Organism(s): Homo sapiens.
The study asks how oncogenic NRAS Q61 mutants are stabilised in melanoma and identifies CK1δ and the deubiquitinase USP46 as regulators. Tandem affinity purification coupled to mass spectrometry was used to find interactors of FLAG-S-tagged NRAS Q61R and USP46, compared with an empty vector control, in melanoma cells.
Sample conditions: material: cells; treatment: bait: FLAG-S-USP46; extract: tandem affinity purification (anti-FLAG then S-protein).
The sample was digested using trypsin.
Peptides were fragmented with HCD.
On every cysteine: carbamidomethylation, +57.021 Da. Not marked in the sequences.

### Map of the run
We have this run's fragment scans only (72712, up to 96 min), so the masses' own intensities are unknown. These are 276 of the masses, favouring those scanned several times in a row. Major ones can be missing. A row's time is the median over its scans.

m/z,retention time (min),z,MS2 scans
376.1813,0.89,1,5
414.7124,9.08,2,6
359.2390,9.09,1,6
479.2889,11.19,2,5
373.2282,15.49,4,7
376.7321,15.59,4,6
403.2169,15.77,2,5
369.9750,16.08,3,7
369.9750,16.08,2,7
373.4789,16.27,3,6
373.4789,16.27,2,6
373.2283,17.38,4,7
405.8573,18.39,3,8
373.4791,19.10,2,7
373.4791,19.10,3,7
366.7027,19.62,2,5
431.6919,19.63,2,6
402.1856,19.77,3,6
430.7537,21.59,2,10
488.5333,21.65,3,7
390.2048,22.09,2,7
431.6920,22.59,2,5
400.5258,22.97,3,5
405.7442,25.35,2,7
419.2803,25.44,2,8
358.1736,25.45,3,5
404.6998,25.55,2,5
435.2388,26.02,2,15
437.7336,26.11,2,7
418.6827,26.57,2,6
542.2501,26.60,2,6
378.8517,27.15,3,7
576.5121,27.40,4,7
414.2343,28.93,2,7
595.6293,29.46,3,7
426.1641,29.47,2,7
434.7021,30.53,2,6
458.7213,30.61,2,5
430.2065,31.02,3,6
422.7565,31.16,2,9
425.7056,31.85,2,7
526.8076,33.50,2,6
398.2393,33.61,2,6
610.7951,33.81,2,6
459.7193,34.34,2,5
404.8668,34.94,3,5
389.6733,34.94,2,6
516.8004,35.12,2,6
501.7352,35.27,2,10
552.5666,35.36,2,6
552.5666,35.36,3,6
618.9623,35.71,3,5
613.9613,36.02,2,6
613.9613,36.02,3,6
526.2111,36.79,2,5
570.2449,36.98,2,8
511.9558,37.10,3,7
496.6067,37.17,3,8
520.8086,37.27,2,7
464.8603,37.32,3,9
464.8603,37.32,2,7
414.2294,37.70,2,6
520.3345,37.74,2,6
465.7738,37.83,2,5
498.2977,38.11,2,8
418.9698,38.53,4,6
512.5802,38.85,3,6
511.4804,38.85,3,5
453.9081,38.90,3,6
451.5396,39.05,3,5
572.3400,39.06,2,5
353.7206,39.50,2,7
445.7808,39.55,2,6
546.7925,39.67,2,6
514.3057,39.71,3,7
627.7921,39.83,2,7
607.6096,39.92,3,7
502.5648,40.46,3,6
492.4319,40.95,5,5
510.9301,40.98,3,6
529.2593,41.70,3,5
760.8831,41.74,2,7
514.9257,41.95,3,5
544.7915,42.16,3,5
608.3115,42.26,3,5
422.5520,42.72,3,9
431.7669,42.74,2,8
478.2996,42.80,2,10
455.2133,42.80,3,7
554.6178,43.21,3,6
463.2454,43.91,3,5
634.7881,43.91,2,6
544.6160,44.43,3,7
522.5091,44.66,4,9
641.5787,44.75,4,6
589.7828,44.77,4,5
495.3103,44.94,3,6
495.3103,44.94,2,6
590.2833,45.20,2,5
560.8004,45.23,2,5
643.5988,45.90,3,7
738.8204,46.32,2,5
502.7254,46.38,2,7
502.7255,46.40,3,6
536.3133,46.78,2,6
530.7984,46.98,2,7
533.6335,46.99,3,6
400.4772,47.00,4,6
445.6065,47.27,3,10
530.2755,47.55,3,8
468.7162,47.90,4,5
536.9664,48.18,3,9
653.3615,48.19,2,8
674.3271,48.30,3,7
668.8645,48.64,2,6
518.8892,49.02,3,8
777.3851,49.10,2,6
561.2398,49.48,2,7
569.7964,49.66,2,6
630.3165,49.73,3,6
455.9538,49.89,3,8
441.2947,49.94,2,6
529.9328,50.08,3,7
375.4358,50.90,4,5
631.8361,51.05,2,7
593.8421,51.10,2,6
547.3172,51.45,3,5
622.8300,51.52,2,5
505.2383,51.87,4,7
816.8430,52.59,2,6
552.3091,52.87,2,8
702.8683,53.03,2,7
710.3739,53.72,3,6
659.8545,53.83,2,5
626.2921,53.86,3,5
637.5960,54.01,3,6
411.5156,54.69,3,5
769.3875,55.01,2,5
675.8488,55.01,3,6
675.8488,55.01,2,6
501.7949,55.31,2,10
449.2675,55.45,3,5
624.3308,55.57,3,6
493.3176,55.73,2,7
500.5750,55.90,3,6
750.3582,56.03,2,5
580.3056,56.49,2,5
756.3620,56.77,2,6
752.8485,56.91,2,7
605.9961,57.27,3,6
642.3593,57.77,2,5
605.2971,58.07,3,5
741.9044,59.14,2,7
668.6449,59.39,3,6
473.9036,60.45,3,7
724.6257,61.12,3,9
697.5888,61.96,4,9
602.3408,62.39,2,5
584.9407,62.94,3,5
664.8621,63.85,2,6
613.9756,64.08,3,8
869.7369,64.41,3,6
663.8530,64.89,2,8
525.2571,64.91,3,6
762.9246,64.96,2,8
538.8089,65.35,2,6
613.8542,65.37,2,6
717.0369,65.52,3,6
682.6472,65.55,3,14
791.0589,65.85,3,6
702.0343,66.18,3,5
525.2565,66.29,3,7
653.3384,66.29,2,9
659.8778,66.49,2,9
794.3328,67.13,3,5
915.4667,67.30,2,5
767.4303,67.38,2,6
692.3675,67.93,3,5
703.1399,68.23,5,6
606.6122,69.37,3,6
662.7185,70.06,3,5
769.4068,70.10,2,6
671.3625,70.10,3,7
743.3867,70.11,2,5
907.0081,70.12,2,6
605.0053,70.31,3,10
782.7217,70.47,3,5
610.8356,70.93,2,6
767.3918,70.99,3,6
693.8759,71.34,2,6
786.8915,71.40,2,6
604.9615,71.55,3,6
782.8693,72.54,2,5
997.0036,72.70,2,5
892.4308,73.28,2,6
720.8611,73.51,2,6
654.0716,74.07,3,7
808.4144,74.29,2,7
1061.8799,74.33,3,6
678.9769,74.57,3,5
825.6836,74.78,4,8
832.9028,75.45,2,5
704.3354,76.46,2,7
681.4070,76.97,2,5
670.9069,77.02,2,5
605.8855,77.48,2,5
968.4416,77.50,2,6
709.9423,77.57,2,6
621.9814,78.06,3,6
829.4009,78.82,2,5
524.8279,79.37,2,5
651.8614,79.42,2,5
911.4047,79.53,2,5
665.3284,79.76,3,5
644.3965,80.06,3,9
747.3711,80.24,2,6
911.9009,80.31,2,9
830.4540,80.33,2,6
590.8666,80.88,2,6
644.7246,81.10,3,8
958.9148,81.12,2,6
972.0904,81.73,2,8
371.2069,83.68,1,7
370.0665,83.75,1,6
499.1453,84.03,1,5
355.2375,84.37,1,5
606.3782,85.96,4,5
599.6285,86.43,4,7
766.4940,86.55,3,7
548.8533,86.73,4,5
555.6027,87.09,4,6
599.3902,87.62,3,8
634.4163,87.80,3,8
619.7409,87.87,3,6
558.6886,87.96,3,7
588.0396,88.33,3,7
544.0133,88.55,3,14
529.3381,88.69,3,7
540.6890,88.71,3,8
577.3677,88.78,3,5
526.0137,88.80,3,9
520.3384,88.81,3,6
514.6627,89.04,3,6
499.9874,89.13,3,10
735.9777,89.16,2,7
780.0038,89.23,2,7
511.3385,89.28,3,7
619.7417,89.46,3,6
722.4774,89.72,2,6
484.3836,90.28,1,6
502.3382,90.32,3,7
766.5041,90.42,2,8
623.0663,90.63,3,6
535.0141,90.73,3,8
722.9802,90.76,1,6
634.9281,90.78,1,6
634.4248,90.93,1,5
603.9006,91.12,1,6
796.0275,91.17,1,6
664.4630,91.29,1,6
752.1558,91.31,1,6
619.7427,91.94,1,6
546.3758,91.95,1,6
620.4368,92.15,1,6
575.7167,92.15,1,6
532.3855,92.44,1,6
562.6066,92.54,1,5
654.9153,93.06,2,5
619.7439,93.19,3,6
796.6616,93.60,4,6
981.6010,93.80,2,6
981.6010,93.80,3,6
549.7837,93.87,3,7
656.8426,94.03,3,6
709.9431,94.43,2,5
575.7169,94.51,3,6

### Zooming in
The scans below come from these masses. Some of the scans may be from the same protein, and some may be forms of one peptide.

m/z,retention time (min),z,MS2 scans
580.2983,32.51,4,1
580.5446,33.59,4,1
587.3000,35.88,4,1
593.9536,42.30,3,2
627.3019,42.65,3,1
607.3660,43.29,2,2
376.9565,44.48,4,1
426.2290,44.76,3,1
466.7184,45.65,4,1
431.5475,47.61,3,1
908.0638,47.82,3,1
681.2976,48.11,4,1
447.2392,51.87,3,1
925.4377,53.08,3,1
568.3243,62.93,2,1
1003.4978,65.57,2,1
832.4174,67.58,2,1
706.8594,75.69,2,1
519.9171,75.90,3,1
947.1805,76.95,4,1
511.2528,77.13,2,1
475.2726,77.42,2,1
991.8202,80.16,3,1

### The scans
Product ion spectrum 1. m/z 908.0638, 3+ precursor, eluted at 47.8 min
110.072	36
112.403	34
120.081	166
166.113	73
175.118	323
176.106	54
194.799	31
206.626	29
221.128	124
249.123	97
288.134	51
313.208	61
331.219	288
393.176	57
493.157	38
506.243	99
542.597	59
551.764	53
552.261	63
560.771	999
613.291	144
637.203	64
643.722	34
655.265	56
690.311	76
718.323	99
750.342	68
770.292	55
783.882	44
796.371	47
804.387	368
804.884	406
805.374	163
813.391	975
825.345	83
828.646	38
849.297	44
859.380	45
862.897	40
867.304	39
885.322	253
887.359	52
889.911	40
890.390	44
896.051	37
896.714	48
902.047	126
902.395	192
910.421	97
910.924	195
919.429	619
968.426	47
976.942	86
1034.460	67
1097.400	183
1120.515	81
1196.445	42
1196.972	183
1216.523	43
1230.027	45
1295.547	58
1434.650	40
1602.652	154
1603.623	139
Identified fragments: y1 +R at 175.118, y2 +R at 331.219, y2 2+ at 166.113, y9 2+ at 560.771, y13 2+ at 813.391, y15 2+ +PD at 919.429, y16 2+ +D at 976.942, y17 2+ +D at 1034.460, b2 +FT at 249.123, b4 +GS at 393.176, b6 +FD at 655.265, b7 +D at 770.292, b8 +D at 885.322, b10 +PD at 1097.400, b14 at 1602.652, y2-H2O at 313.208, y9-H2O 2+ at 551.764, y9-NH3 2+ at 552.261, y13-H2O 2+ at 804.387, y13-NH3 2+ at 804.884, y15-H2O 2+ at 910.421, y15-NH3 2+ at 910.924, y16-NH3 2+ at 968.426, b3-H2O at 288.134, b8-H2O at 867.304, a2 at 221.128, prec-H2O 3+ at 902.047, prec-NH3 3+ at 902.395, int. FDDD at 493.157, int. DPHR at 506.243, int. PDPHRD at 718.323, Imm-H at 110.072, Imm-F at 120.081
Hits:
#1 FTGSFDDDPDPHRDPYGEEVDRR - 0.90
Source protein: Protein transport protein Sec16A (SEC16A, O15027)

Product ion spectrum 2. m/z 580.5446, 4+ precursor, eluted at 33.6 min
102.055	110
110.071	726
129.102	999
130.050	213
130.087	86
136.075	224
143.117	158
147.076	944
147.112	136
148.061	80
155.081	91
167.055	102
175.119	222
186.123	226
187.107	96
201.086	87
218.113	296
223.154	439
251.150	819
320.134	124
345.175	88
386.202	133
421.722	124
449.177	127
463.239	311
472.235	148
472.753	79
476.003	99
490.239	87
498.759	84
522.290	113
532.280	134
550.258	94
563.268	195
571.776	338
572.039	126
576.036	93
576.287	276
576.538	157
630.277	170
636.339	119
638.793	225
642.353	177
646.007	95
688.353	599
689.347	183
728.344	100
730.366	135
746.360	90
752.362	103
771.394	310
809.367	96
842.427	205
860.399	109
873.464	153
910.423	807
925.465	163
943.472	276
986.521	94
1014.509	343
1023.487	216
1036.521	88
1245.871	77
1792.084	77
Identified fragments: y1 +K at 147.112, y6 at 688.353, y8 +GK at 873.464, y9 2+ +A at 472.753, y10 2+ +V at 522.290, y12 2+ +ID at 636.339, b3 +KES at 345.175, b7 at 860.399, b11 2+ at 638.793, b14 2+ +VAG at 752.362, y1-H2O at 129.102, y1-NH3 at 130.087, b11-NH3 2+ at 630.277, prec-H2O 4+ at 576.036, prec-NH3 4+ at 576.287, Imm-E at 102.055, prec-NH3 4+ iso1 at 576.538
Hits:
#1 KESKEEETSIDVAGKPN[+0.9840]EVTK - 0.90
Source protein: Monocarboxylate transporter 1 (SLC16A1, P53985)

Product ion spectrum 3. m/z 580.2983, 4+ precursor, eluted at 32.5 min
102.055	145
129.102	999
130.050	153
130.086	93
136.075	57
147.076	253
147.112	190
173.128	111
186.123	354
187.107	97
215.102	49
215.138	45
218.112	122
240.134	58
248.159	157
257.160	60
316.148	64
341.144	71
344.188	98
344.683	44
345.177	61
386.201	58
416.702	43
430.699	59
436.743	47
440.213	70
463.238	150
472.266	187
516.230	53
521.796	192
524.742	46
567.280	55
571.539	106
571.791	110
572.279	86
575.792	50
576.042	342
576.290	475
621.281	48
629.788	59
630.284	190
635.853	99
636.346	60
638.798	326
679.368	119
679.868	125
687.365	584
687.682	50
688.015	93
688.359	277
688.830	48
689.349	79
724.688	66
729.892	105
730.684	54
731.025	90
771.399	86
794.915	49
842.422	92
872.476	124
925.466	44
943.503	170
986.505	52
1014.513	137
Compared with scan 2, this peptide measures about 0.99 Da lighter. The peaks in common include that scan's b3, b11 2+ and y1. Shifted by that mass, divided by the ion's charge: that scan's y6 to 687.365, y8 to 872.476, y9 2+ to 472.266, y10 2+ to 521.796, y12 2+ to 635.853.
Identified fragments: y1 +K at 147.112, y2 +T at 248.159, y6 at 687.365, y6 2+ at 344.188, y8 +GK at 872.476, y8 2+ at 436.743, y9 +A at 943.503, y9 2+ at 472.266, y10 2+ +V at 521.796, y12 2+ +ID at 635.853, y13 2+ +S at 679.368, y14 2+ +T at 729.892, y19 3+ at 687.682, y20 3+ +E at 730.684, b3 +KES at 345.177, b7 2+ at 430.699, b9 2+ +TS at 524.742, b11 2+ +ID at 638.798, b20 3+ at 724.688, y1-H2O at 129.102, y1-NH3 at 130.086, b2-H2O at 240.134, b9-NH3 2+ at 516.230, b10-H2O 2+ at 572.279, b11-H2O 2+ at 629.788, b11-NH3 2+ at 630.284, prec-H2O 4+ at 575.792, prec-NH3 4+ at 576.042, int. GK at 186.123, int. DV-CO at 187.107, int. DV at 215.102, int. AGK at 257.160, int. SID at 316.148, int. PNE at 341.144, int. PNEV at 440.213, Imm-E at 102.055, prec-NH3 4+ iso1 at 576.290, y13 2+ iso1 at 679.868, y19 3+ iso1 at 688.015, y20 3+ iso1 at 731.025
Hits:
#1 KESKEEETSIDVAGKPNEVTK - 0.99
Source protein: Monocarboxylate transporter 1 (SLC16A1, P53985)

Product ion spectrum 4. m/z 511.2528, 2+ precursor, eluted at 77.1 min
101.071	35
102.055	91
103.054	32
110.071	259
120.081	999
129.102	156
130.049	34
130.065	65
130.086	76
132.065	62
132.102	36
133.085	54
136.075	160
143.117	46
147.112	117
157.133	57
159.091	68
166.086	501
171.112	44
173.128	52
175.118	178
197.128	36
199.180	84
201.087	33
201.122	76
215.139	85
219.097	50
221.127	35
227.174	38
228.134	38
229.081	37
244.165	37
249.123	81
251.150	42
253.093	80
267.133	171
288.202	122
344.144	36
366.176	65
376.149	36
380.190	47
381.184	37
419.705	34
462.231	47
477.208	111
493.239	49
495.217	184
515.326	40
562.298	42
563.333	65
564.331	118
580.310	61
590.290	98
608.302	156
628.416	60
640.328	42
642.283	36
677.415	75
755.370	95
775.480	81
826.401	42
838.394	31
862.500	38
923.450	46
Identified fragments: y1 +F at 166.086, y2 +T at 267.133, b3 +ELH at 380.190, b4 +D at 495.217, b5 +I at 608.302, b6 +F at 755.370, y2-H2O at 249.123, y6-H2O 2+ at 381.184, b4-H2O at 477.208, b5-H2O at 590.290, b7-H2O 2+ at 419.705, a1 at 102.055, a2 at 215.139, a5 at 580.310, int. LH at 251.150, int. HD at 253.093, int. LHD at 366.176, Imm-H at 110.071, Imm-F at 120.081
Hits:
#1 ELHDIFTF - 0.98
Source protein: Syntaxin-4 (STX4, Q12846)

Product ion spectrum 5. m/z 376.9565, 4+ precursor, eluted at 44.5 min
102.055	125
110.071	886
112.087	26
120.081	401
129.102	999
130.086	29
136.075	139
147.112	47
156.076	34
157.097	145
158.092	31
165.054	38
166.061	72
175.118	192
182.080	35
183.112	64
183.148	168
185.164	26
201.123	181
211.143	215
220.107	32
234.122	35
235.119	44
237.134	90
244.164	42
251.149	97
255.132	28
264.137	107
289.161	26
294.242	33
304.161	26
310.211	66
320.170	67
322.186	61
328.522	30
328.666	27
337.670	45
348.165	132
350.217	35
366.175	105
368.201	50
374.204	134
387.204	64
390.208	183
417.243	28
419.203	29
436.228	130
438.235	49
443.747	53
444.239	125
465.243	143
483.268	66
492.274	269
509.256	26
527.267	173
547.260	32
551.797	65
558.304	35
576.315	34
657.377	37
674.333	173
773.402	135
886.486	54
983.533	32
Identified fragments: y1 +R at 175.118, y2 +N at 289.161, y3 +T at 390.208, y4 +H at 527.267, y4 2+ at 264.137, y5 +F at 674.333, y5 2+ at 337.670, y6 +V at 773.402, y6 2+ at 387.204, y7 +L at 886.486, y7 2+ at 443.747, y8 +P at 983.533, y8 2+ at 492.274, y9 3+ +H at 374.204, y12 3+ +VEV at 483.268, b2 +GV at 157.097, b10 2+ at 558.304, y1-NH3 at 158.092, y4-H2O at 509.256, y4-H2O 2+ at 255.132, y5-H2O 2+ at 328.666, y9-H2O 2+ at 551.797, a2 at 129.102, int. PL-CO at 183.148, int. PL at 211.143, int. HP at 235.119, int. VH at 237.134, int. PLV at 310.211, int. EVH-H2O at 348.165, int. EVH at 366.175, int. VEVH at 465.243, Imm-E at 102.055, Imm-H at 110.071, Imm-R-NH3 at 112.087, Imm-F at 120.081
Hits:
#1 GVEVHPLVFHTNR - 0.99
Source protein: GTP-binding nuclear protein Ran (RAN, P62826)

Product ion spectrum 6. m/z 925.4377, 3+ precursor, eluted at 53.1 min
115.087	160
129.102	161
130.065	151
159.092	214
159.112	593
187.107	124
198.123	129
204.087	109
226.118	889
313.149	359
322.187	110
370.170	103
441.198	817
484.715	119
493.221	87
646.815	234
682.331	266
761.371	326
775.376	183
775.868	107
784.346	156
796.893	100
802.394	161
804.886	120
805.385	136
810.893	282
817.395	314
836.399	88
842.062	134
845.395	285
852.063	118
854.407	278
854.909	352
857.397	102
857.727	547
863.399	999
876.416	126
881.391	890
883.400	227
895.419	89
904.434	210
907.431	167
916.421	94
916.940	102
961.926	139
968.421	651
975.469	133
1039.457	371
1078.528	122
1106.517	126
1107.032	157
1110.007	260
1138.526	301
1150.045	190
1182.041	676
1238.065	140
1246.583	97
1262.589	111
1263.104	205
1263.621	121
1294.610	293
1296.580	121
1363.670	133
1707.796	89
Identified fragments: y5 at 493.221, y8 +GAY at 784.346, y9 +P at 881.391, y9 2+ at 441.198, y10 +S at 968.421, y10 2+ at 484.715, y11 +A at 1039.457, y13 +AW at 1296.580, y21 2+ at 1110.007, y22 2+ +G at 1138.526, y23 2+ +S at 1182.041, y25 2+ +PQ at 1294.610, y25 3+ at 863.399, b2 +SV at 187.107, b13 at 1363.670, b15 2+ +DA at 775.376, y9-CH4SO at 817.395, y23-CH4SO 2+ at 1150.045, b9-NH3 at 836.399, b17-NH3 2+ at 895.419, a2 at 159.112, int. PQ-CO at 198.123, int. PQ at 226.118, int. PQS at 313.149, int. PQSG at 370.170, Imm-W at 159.092
Hits:
#1 SVPQSGPTVRPQEDAWASPGAYGM[+15.9949]GGR - 0.99
Source protein: BAG family molecular chaperone regulator 4 (BAG4, O95429)

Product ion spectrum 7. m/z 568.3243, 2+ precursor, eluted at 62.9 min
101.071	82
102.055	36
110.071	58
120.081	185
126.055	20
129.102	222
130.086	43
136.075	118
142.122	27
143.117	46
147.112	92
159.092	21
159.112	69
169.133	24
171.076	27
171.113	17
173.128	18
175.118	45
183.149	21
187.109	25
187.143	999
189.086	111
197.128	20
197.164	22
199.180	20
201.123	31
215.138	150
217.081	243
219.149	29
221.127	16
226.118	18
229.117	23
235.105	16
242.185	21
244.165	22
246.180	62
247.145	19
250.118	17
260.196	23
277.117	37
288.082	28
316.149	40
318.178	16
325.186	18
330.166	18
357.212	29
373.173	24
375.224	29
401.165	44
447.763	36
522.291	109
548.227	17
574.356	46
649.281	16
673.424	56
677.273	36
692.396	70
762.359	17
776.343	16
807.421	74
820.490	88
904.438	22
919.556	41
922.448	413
Identified fragments: y1 +K at 147.112, y2 +L at 260.196, y5 +SNI at 574.356, y6 +V at 673.424, y7 +F at 820.490, y8 +V at 919.556, b2 +SE at 217.081, b3 +V at 316.149, y1-H2O at 129.102, y1-NH3 at 130.086, y2-H2O at 242.185, a2 at 189.086, Imm-E at 102.055, Imm-F at 120.081
Hits:
#1 SEVFVSNILK - 0.99
Source protein: Syntaxin-4 (STX4, Q12846)

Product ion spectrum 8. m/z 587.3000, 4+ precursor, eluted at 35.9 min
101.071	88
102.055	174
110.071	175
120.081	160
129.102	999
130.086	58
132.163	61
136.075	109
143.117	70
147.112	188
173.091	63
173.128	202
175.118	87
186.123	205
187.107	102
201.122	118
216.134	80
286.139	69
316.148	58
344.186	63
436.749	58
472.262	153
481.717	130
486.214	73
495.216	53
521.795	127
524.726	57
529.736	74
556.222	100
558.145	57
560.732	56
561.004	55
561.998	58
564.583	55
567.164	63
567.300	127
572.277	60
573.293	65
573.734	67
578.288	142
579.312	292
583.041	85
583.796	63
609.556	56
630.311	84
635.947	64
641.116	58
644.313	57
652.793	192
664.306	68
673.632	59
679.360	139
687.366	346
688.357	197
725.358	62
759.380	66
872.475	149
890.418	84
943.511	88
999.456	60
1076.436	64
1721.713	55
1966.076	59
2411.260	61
Identified fragments: y1 +K at 147.112, y6 at 687.366, y6 2+ at 344.186, y8 +GK at 872.475, y8 2+ at 436.749, y9 +A at 943.511, y9 2+ at 472.262, y10 2+ +V at 521.795, y11 2+ +D at 579.312, y13 2+ +SI at 679.360, b2 +[+27.9949]-KE at 286.139, b5 +SKE at 630.311, b8 2+ +EET at 495.216, b11 2+ +SID at 652.793, y1-NH3 at 130.086, y5-NH3 at 573.293, b8-H2O 2+ at 486.214, b9-H2O 2+ at 529.736, a1 at 129.102, prec-NH3 4+ at 583.041, int. SI-CO at 173.128, int. GK at 186.123, int. SI at 201.122, int. SK at 216.134, int. SID at 316.148, Imm-E at 102.055
Hits:
#1 [+27.9949]-KESKEEETSIDVAGKPNEVTK - 0.30
#2 K[+27.9949]ESKEEETSIDVAGKPNEVTK - 0.05
Source protein: Monocarboxylate transporter 1 (SLC16A1, P53985), if the peptide is right

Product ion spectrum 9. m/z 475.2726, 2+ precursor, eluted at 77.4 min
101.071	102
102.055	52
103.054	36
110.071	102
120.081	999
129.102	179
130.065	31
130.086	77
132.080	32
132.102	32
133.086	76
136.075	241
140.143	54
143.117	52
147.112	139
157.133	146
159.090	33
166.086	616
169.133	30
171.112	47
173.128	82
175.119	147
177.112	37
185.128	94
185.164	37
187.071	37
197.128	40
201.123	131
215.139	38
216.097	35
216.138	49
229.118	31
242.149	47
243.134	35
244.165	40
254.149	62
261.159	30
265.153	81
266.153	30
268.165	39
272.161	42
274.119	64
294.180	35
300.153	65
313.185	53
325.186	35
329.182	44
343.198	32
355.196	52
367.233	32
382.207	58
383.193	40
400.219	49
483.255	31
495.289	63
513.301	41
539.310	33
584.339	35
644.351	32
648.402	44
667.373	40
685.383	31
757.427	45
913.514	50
Identified fragments: y1 +F at 166.086, y2 +V at 265.153, b2 +AL at 185.128, b3 +Q at 313.185, b4 +S at 400.219, b5 +L at 513.301, b6 +A at 584.339, b7 +T at 685.383, b4-H2O at 382.207, b4-NH3 at 383.193, b5-H2O at 495.289, b7-H2O at 667.373, a2 at 157.133, int. SL-CO at 173.128, int. SL at 201.123, int. QS at 216.097, int. LQ at 242.149, int. SLA-H2O at 254.149, int. SLA at 272.161, int. LQS at 329.182, Imm-Q at 101.071, Imm-F at 120.081
Hits:
#1 ALQSLATVF - 0.99
Source protein: Sorting nexin-9 (SNX9, Q9Y5X1)

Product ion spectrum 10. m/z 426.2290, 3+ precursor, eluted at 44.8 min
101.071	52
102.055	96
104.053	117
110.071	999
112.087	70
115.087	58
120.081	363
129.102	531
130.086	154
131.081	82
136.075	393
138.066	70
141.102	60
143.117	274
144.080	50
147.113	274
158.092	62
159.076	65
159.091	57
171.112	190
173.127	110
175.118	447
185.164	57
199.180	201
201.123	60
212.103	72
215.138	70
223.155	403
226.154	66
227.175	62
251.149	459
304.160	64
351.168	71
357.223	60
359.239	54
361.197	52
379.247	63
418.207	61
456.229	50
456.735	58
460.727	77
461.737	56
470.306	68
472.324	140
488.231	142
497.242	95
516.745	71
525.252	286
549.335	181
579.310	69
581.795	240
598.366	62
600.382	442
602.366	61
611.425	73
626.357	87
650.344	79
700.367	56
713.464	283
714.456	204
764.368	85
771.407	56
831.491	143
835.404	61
Identified fragments: y1 +K at 147.113, y3 +GM[+15.9949] at 351.168, y4 +H at 488.231, y6 +YI at 764.368, y7 +A at 835.404, y7 2+ at 418.207, y9 2+ +GT at 497.242, b2 +LG at 171.112, y1-H2O at 129.102, y1-NH3 at 130.086, y7-CH4SO at 771.407, a2 at 143.117, Imm-M at 104.053, Imm-H at 110.071, Imm-Y at 136.075
Hits:
#1 LGLGTAYIHGM[+15.9949]K - 0.99
Source protein: Dolichol-phosphate mannosyltransferase subunit 1 (DPM1, O60762)

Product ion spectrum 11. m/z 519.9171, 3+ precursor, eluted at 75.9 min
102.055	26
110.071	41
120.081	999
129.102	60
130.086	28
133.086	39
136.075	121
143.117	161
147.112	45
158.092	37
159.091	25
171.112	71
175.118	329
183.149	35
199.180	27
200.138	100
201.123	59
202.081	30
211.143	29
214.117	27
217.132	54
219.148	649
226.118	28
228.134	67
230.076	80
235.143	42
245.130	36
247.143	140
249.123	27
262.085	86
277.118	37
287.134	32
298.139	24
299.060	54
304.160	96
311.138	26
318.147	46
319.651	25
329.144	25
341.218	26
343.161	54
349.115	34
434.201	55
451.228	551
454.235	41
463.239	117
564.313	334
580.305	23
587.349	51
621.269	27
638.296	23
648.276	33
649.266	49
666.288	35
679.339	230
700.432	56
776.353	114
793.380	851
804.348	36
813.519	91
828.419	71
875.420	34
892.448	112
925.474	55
Identified fragments: y1 +R at 175.118, y2 +E at 304.160, y3 +F at 451.228, y3 2+ at 226.118, y4 +I at 564.313, y5 +D at 679.339, y6 +N at 793.380, y7 +V at 892.448, b2 +GI at 171.112, b3 +M[+15.9949] at 318.147, b6 +NSF at 666.288, y1-NH3 at 158.092, y2-NH3 at 287.134, y3-NH3 at 434.201, y6-NH3 at 776.353, y7-NH3 at 875.420, b6-H2O at 648.276, b6-NH3 at 649.266, a2 at 143.117, a6 at 638.296, int. NS at 202.081, int. VN at 214.117, int. FV-CO at 219.148, int. ND at 230.076, int. FV at 247.143, int. FE-CO at 249.123, int. M[+15.9949]N at 262.085, int. FE at 277.118, int. VND at 329.144, int. NDI at 343.161, int. M[+15.9949]NS at 349.115, Imm-E at 102.055, Imm-F at 120.081
Hits:
#1 GIM[+15.9949]NSFVNDIFER - 0.99
Source protein: Histone H2B type 1-D (H2BC5, P58876) (or a close relative)

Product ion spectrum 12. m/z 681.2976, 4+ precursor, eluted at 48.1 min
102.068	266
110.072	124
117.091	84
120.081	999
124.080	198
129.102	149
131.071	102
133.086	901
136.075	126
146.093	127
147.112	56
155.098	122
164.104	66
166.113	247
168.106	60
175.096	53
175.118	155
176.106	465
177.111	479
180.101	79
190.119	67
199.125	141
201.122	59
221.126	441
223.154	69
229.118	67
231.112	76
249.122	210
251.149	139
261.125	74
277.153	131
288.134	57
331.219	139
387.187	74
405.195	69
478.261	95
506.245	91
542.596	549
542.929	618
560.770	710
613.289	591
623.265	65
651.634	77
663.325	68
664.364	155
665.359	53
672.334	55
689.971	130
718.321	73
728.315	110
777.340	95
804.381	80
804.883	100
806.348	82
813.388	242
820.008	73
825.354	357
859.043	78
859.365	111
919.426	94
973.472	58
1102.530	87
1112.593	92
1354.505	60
Same neutral mass as scan 1, at another charge and at about the same time. The peaks in common include scan 1's b2, y1, y2, y2 2+, y9 2+, y13 2+ and y15 2+.
Identified fragments: y1 +R at 175.118, y2 +R at 331.219, y2 2+ at 166.113, y9 2+ at 560.770, y13 2+ at 813.388, y13 3+ at 542.596, y15 2+ +PD at 919.426, y15 3+ at 613.289, y16 3+ +D at 651.634, y17 3+ +D at 689.971, y18 3+ +D at 728.315, y19 3+ +F at 777.340, y20 3+ +S at 806.348, y21 3+ +G at 825.354, y22 3+ +T at 859.043, b2 +FT at 249.122, y9-H2O at 1102.530, y13-H2O 2+ at 804.381, y13-NH3 2+ at 804.883, b2-H2O at 231.112, b3-H2O at 288.134, a2 at 221.126, int. EV-CO at 201.122, int. EV at 229.118, int. DPHR at 506.245, int. PDPHRD at 718.321, Imm-H at 110.072, Imm-F at 120.081, Imm-Y at 136.075, y13 3+ iso1 at 542.929
Hits:
#1 FTGSFDDDPDPHRDPYGEEVDRR - 0.99
Source protein: Protein transport protein Sec16A (SEC16A, O15027)

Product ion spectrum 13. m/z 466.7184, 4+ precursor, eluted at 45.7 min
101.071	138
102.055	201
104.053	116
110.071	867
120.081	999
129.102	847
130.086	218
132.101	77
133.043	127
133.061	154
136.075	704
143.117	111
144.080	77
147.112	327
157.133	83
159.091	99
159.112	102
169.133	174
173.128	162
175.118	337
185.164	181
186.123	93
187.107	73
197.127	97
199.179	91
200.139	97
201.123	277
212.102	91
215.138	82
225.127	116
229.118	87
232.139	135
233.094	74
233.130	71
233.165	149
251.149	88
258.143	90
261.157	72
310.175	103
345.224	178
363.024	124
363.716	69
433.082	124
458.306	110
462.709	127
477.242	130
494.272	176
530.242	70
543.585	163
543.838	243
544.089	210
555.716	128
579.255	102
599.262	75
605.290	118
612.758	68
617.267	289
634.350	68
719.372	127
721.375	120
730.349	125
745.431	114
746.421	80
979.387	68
Identified fragments: y1 +K at 147.112, y2 +Y at 310.175, y7 at 979.387, y8 2+ +M at 555.716, y13 3+ at 579.255, b4 at 494.272, y1-H2O at 129.102, y1-NH3 at 130.086, b4-NH3 at 477.242, Imm-E at 102.055, Imm-M at 104.053, Imm-H at 110.071, Imm-F at 120.081, Imm-C(cam) at 133.043, Imm-Y at 136.075
Hits:
#1 KDLHFLMECNHEYK - 0.90
Source protein: Sorting nexin-9 (SNX9, Q9Y5X1)

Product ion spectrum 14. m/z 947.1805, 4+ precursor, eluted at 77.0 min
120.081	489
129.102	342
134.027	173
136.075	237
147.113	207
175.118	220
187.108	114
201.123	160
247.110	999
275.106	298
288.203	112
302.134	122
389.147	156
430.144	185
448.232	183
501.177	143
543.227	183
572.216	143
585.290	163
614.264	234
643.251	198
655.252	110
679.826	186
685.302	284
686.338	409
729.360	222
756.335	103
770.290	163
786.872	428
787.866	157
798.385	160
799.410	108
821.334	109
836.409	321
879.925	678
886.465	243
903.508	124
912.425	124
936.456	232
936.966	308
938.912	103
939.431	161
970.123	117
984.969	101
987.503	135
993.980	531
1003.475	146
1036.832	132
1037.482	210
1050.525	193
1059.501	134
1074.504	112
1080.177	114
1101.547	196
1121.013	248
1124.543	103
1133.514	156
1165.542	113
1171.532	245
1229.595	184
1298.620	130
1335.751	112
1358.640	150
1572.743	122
Identified fragments: y1 +R at 175.118, y2 +L at 288.203, y3 +C at 448.232, y4 +H at 585.290, y5 +T at 686.338, y7 +SI at 886.465, y8 +T at 987.503, y9 +N at 1101.547, y10 +Q at 1229.595, y11 +E at 1358.640, y11 2+ at 679.826, y12 2+ +V at 729.360, y13 +D at 1572.743, y13 2+ at 786.872, y14 2+ +V at 836.409, y15 2+ +S at 879.925, y16 2+ +L at 936.456, y17 2+ +D at 993.980, y18 2+ +L at 1050.525, y25 3+ at 970.123, y30 3+ at 1171.532, y17-H2O 2+ at 984.969, int. SV at 187.108, int. IS at 201.123, int. SVD at 302.134, Imm-F at 120.081
Hits:
#1 CLTCETISSKDEDFLDLSVDVEQNTSITHCLR - 0.60
#2 CLNCETVSSKDEDFLDLSVDVEQNTSITHCLR isolated at M+1 - 0.30
Source protein: Ubiquitin carboxyl-terminal hydrolase 12 (USP12, O75317), if the peptide is right

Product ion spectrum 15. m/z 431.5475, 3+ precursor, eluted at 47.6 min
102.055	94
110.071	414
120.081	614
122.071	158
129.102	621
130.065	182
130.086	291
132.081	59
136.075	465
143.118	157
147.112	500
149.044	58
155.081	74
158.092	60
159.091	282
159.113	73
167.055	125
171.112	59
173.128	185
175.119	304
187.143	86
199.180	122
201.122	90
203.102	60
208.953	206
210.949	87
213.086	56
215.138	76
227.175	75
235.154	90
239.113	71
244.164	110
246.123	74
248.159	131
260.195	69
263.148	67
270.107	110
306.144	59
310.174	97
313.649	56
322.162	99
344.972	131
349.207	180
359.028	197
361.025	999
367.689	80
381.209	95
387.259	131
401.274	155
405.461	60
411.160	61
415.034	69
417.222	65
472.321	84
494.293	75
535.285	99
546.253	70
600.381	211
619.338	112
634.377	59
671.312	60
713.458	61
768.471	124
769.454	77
Identified fragments: y1 +K at 147.112, y2 +T at 248.159, y3 +T at 349.207, y4 +W at 535.285, b2 +LT at 215.138, b6 at 671.312, y1-H2O at 129.102, y1-NH3 at 130.086, a2 at 187.143, int. THGD at 411.160, Imm-H at 110.071, Imm-F at 120.081, Imm-W at 159.091
Hits:
#1 LTHGDFSWTTK - 0.99
Source protein: Phospholipase D2 (PLD2, O14939)

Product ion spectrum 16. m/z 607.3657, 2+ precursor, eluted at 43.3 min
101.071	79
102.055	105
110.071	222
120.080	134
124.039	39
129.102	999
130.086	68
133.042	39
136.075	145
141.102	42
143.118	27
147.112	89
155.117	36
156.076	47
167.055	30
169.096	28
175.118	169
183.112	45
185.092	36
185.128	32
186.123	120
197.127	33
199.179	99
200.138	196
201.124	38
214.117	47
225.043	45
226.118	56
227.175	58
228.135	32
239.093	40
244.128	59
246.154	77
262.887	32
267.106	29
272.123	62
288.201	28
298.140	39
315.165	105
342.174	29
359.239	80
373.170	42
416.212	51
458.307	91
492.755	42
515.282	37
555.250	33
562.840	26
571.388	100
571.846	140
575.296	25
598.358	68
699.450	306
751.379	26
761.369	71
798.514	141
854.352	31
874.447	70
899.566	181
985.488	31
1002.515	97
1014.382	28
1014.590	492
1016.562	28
Identified fragments: y1 +R at 175.118, y2 +A at 246.154, y3 +I at 359.239, y4 +V at 458.307, y5 +L at 571.388, y6 +Q at 699.450, y7 +V at 798.514, y8 +T at 899.566, y9 +D at 1014.590, y10 2+ +K at 571.846, b2 +AK at 200.138, b3 +D at 315.165, b4 +T at 416.212, b5 +V at 515.282, y10-H2O 2+ at 562.840, b2-NH3 at 183.112, b3-NH3 at 298.140, prec-H2O 2+ at 598.358, Imm-Q at 101.071
Hits:
#1 AKDTVQLVIAR - 0.99
Source protein: Multiple PDZ domain protein (MPDZ, O75970)

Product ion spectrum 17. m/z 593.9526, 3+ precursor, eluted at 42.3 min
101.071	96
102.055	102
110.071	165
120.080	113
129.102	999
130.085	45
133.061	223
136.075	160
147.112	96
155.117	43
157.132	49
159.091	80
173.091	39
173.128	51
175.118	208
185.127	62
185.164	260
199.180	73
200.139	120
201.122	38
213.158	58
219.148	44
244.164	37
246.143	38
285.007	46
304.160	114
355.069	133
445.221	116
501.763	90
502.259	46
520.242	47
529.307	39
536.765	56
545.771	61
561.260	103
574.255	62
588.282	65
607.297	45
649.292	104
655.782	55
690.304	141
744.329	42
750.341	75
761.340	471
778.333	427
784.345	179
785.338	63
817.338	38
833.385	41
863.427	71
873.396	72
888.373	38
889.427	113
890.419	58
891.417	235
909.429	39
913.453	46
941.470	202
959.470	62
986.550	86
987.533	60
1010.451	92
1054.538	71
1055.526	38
Identified fragments: y1 +K at 147.112, y2 +P at 244.164, y9 at 873.396, y10 +H at 1010.451, y11 2+ +H at 574.255, y12 2+ +Y at 655.782, y14 2+ +WA at 784.345, b2 +VI at 213.158, y1-H2O at 129.102, y1-NH3 at 130.085, b7-H2O at 889.427, b7-H2O 2+ at 445.221, a2 at 185.164, prec-NH3 3+ at 588.282, prec 2+ at 890.419, Imm-E at 102.055, Imm-H at 110.071, Imm-Y at 136.075, Imm-W at 159.091
Hits:
#1 VIWAYHHEDAGEAGPK - 0.90
Source protein: DBH-like monooxygenase protein 1 (MOXD1, Q6UVY6)

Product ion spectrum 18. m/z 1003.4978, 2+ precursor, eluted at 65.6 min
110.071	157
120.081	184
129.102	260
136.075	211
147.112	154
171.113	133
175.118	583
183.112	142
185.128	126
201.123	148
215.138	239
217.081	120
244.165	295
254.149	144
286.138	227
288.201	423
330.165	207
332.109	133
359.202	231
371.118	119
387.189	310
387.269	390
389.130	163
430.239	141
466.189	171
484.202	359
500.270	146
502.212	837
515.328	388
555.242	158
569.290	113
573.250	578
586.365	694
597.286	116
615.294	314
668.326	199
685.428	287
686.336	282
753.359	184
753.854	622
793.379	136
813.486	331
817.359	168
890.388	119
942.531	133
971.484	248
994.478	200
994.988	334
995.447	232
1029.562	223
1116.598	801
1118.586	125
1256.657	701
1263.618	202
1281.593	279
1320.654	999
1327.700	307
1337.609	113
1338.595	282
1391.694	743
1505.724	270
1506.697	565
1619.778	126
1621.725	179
Identified fragments: y1 +R at 175.118, y2 +L at 288.201, y3 +V at 387.269, y4 +Q at 515.328, y5 +A at 586.365, y6 +V at 685.428, y7 +Q at 813.486, y8 +E at 942.531, y9 +S at 1029.562, y10 +S at 1116.598, y11 +M[+15.9949] at 1263.618, y12 +G at 1320.654, y13 +A at 1391.694, y15 +DL at 1619.778, b2 +IG at 171.113, b3 +D at 286.138, b4 +T at 387.189, b5 +D at 502.212, b6 +L at 615.294, b7 +A at 686.336, b9 +GM[+15.9949] at 890.388, y12-CH4SO at 1256.657, b5-H2O at 484.202, b6-H2O at 597.286, b7-H2O at 668.326, prec-H2O 2+ at 994.478, prec-NH3 2+ at 994.988, int. LA at 185.128, int. DT at 217.081, int. TDL at 330.165, int. DTD at 332.109, int. GDTD at 389.130
Hits:
#1 IGDTDLAGM[+15.9949]SSEQVAQVLR - 0.99
Source protein: Multiple PDZ domain protein (MPDZ, O75970)

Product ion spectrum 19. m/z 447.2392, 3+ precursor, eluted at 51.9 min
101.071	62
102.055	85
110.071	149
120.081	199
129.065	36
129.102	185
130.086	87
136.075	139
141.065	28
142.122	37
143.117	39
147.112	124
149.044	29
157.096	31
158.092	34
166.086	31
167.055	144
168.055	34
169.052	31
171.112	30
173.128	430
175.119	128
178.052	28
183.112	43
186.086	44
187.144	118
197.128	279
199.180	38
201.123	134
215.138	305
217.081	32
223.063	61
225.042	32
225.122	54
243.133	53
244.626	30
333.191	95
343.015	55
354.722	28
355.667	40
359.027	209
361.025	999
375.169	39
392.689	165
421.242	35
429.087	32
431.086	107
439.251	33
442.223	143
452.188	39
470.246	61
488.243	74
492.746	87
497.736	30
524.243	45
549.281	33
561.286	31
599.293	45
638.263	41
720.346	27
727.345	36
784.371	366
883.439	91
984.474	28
Identified fragments: y1 +K at 147.112, y2 +W at 333.191, y3 +H at 470.246, y4 +E at 599.293, y5 +Q at 727.345, y6 +G at 784.371, y6 2+ at 392.689, y7 +V at 883.439, y7 2+ at 442.223, y8 2+ +T at 492.746, b2 +EL at 243.133, y1-H2O at 129.102, y1-NH3 at 130.086, y5-NH3 2+ at 355.667, b2-H2O at 225.122, b4-H2O at 439.251, a1 at 102.055, a2 at 215.138, int. GQEH at 452.188, Imm-Q at 101.071, Imm-H at 110.071
Hits:
#1 ELLTVGQEHWK - 0.99
Source protein: Sorting nexin-9 (SNX9, Q9Y5X1)

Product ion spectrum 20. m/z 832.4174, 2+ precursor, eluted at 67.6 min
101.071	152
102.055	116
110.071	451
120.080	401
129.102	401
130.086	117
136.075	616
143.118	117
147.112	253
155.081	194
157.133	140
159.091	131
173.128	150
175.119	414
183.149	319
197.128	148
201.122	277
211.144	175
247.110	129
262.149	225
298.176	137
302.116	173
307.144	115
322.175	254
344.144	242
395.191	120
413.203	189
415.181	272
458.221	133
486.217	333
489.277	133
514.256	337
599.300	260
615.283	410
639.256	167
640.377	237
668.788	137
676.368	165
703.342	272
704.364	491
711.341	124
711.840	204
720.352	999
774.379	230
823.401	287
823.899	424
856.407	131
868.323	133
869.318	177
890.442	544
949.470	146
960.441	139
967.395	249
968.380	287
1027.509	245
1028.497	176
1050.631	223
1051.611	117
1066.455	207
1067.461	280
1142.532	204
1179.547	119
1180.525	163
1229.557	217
Identified fragments: y1 +R at 175.119, y2 +S at 262.149, y4 +NL at 489.277, y6 +SQ at 704.364, y7 +W at 890.442, y8 +H at 1027.509, y8 2+ at 514.256, y9 +D at 1142.532, y10 +S at 1229.557, y10 2+ at 615.283, y12 2+ +PI at 720.352, b3 +[-17.0265]-QIP at 322.175, b7 at 774.379, b8 +W at 960.441, y12-H2O 2+ at 711.341, y12-NH3 2+ at 711.840, a2 at 197.128, prec-H2O 2+ at 823.401, prec-NH3 2+ at 823.899, int. IS-CO at 173.128, int. IP-CO at 183.149, int. IS at 201.122, int. IP at 211.144, int. PIS at 298.176, int. PISD at 413.203, Imm-Q at 101.071, Imm-H at 110.071, Imm-W at 159.091
Hits:
#1 [-17.0265]-QIPISDHWSQNLSR - 0.99
Source protein: Dual specificity protein phosphatase 9 (DUSP9, Q99956)

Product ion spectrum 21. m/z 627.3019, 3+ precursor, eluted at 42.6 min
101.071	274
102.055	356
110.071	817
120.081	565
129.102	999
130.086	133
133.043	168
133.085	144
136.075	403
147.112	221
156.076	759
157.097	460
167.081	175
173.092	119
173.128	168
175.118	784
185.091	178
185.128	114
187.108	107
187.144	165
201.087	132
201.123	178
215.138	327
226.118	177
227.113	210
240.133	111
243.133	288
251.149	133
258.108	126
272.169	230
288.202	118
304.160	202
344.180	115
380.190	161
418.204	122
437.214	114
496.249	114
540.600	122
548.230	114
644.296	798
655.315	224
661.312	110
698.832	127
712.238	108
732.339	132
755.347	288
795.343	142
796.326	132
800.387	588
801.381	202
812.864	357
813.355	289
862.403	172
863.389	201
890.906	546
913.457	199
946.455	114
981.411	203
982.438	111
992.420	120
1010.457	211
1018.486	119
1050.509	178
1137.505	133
Identified fragments: y1 +R at 175.118, y2 +E at 304.160, y3 +N at 418.204, y5 +PE at 644.296, y7 +GV at 800.387, y13 2+ at 755.347, y14 2+ +D at 812.864, y15 2+ +V at 862.403, y16 2+ +G at 890.906, b2 +VG at 157.097, b11 at 1137.505, a2 at 129.102, int. HL at 251.149, int. QE at 258.108, int. EHL at 380.190, int. EHLG at 437.214, Imm-Q at 101.071, Imm-E at 102.055, Imm-H at 110.071
Hits:
#1 VGVDSDQEHLGVPENER - 0.90
Source protein: Sodium/hydrogen exchanger 6 (SLC9A6, Q92581)

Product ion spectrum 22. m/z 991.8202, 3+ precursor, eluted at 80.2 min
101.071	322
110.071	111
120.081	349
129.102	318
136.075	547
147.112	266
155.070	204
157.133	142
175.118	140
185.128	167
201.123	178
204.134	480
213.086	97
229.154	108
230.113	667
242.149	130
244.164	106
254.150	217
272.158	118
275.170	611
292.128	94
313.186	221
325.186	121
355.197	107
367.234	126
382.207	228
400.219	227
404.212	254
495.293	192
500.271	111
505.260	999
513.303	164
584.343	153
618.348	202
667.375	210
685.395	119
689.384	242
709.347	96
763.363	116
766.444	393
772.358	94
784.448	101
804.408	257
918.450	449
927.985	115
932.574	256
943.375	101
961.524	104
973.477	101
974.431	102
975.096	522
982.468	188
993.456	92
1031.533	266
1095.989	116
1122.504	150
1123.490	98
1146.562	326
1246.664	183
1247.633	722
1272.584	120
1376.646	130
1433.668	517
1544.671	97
Against scan 9, this peptide measures about 2023.91 Da heavier. The peaks in common include scan 9's b2, b3, b4, b5 and b6.
Identified fragments: y1 +K at 147.112, y2 +G at 204.134, y3 +A at 275.170, y4 +E at 404.212, y5 +T at 505.260, y6 +I at 618.348, y7 +A at 689.384, y8 +D at 804.408, y9 +N at 918.450, y10 +L at 1031.533, y11 +D at 1146.562, y13 +ET at 1376.646, y14 +G at 1433.668, b2 +AL at 185.128, b3 +Q at 313.186, b4 +S at 400.219, b5 +L at 513.303, b6 +A at 584.343, b8 +TV at 784.448, y1-H2O at 129.102, y15-H2O 2+ at 772.358, b4-H2O at 382.207, b5-H2O at 495.293, b7-H2O at 667.375, b8-H2O at 766.444, a2 at 157.133, int. SL at 201.123, int. LQ at 242.149, int. SLA-H2O at 254.150, int. SLA at 272.158, int. YQ at 292.128, Imm-Q at 101.071, Imm-F at 120.081, Imm-Y at 136.075
Hits:
#1 ALQSLATVFSSSGYQGETDLNDAITEAGK - 0.99
Source protein: Sorting nexin-9 (SNX9, Q9Y5X1)

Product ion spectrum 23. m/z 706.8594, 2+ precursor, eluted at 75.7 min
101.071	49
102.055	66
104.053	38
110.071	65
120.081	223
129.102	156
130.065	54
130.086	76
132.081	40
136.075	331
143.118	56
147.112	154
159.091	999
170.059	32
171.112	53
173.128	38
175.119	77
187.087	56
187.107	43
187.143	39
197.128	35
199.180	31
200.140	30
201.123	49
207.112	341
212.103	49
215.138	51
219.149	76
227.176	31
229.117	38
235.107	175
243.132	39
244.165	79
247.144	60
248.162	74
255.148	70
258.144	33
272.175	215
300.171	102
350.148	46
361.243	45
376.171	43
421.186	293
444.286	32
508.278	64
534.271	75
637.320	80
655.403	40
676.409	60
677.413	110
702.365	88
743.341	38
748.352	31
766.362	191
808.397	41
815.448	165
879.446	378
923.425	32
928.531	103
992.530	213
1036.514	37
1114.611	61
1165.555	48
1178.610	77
Identified fragments: y1 +K at 147.112, y2 +T at 248.162, y3 +L at 361.243, y4 +M[+15.9949] at 508.278, y5 +E at 637.320, y6 +E at 766.362, y7 +L at 879.446, y8 +L at 992.530, y9 +W at 1178.610, b2 +AY at 235.107, b3 +W at 421.186, b4 +L at 534.271, b9 at 1165.555, y1-H2O at 129.102, y1-NH3 at 130.086, y6-CH4SO at 702.365, y6-H2O at 748.352, y7-CH4SO at 815.448, y8-CH4SO at 928.531, y9-CH4SO at 1114.611, a2 at 207.112, int. LT-CO at 187.143, int. LT-H2O at 197.128, int. LL-CO at 199.180, int. LT at 215.138, int. LL at 227.176, int. LE at 243.132, int. WL-CO at 272.175, int. WL at 300.171, int. YW at 350.148, Imm-E at 102.055, Imm-M at 104.053, Imm-Y at 136.075, Imm-W at 159.091
Hits:
#1 AYWLLEEM[+15.9949]LTK - 0.99
Source protein: BAG family molecular chaperone regulator 4 (BAG4, O95429)

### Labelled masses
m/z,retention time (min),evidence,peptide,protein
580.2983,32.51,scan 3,KESKEEETSIDVAGKPNEVTK,SLC16A1
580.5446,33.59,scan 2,KESKEEETSIDVAGKPN[+0.9840]EVTK,SLC16A1
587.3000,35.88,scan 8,[+27.9949]-KESKEEETSIDVAGKPNEVTK (only a guess),"SLC16A1, if the peptide is right"
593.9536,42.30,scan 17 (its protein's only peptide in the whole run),VIWAYHHEDAGEAGPK,MOXD1 (rests on one peptide)
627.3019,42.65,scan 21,VGVDSDQEHLGVPENER,SLC9A6
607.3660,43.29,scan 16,AKDTVQLVIAR,MPDZ
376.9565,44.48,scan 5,GVEVHPLVFHTNR,RAN
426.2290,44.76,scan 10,LGLGTAYIHGM[+15.9949]K,DPM1
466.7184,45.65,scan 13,KDLHFLMECNHEYK,SNX9
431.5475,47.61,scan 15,LTHGDFSWTTK,PLD2
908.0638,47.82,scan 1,FTGSFDDDPDPHRDPYGEEVDRR,SEC16A
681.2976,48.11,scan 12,FTGSFDDDPDPHRDPYGEEVDRR,SEC16A
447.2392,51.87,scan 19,ELLTVGQEHWK,SNX9
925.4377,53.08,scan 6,SVPQSGPTVRPQEDAWASPGAYGM[+15.9949]GGR,BAG4
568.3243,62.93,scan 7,SEVFVSNILK,STX4
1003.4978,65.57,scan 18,IGDTDLAGM[+15.9949]SSEQVAQVLR,MPDZ
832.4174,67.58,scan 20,[-17.0265]-QIPISDHWSQNLSR,DUSP9
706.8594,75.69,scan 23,AYWLLEEM[+15.9949]LTK,BAG4
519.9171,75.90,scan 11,GIM[+15.9949]NSFVNDIFER,H2BC5 (or a close relative)
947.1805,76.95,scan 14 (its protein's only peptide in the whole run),CLTCETISSKDEDFLDLSVDVEQNTSITHCLR (uncertain),"USP12, if the peptide is right (rests on one peptide)"
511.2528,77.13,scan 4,ELHDIFTF,STX4
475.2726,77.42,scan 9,ALQSLATVF,SNX9
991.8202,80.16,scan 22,ALQSLATVFSSSGYQGETDLNDAITEAGK,SNX9

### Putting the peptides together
- Scans 4 and 7: 2 peptides of Syntaxin-4 (STX4, Q12846). These scans cover residues 182-191 and 219-226 of its 297 residues.
- Scans 6 and 23: 2 peptides of BAG family molecular chaperone regulator 4 (BAG4, O95429). These scans cover residues 228-254 and 408-418 of its 457 residues.
- Scans 9, 13, 19 and 22: 4 peptides of Sorting nexin-9 (SNX9, Q9Y5X1). These scans cover residues 415-425, 441-469 and 484-497 of its 595 residues.
- Scans 16 and 18: 2 peptides of Multiple PDZ domain protein (MPDZ, O75970). These scans cover residues 212-222 and 305-323 of its 2070 residues.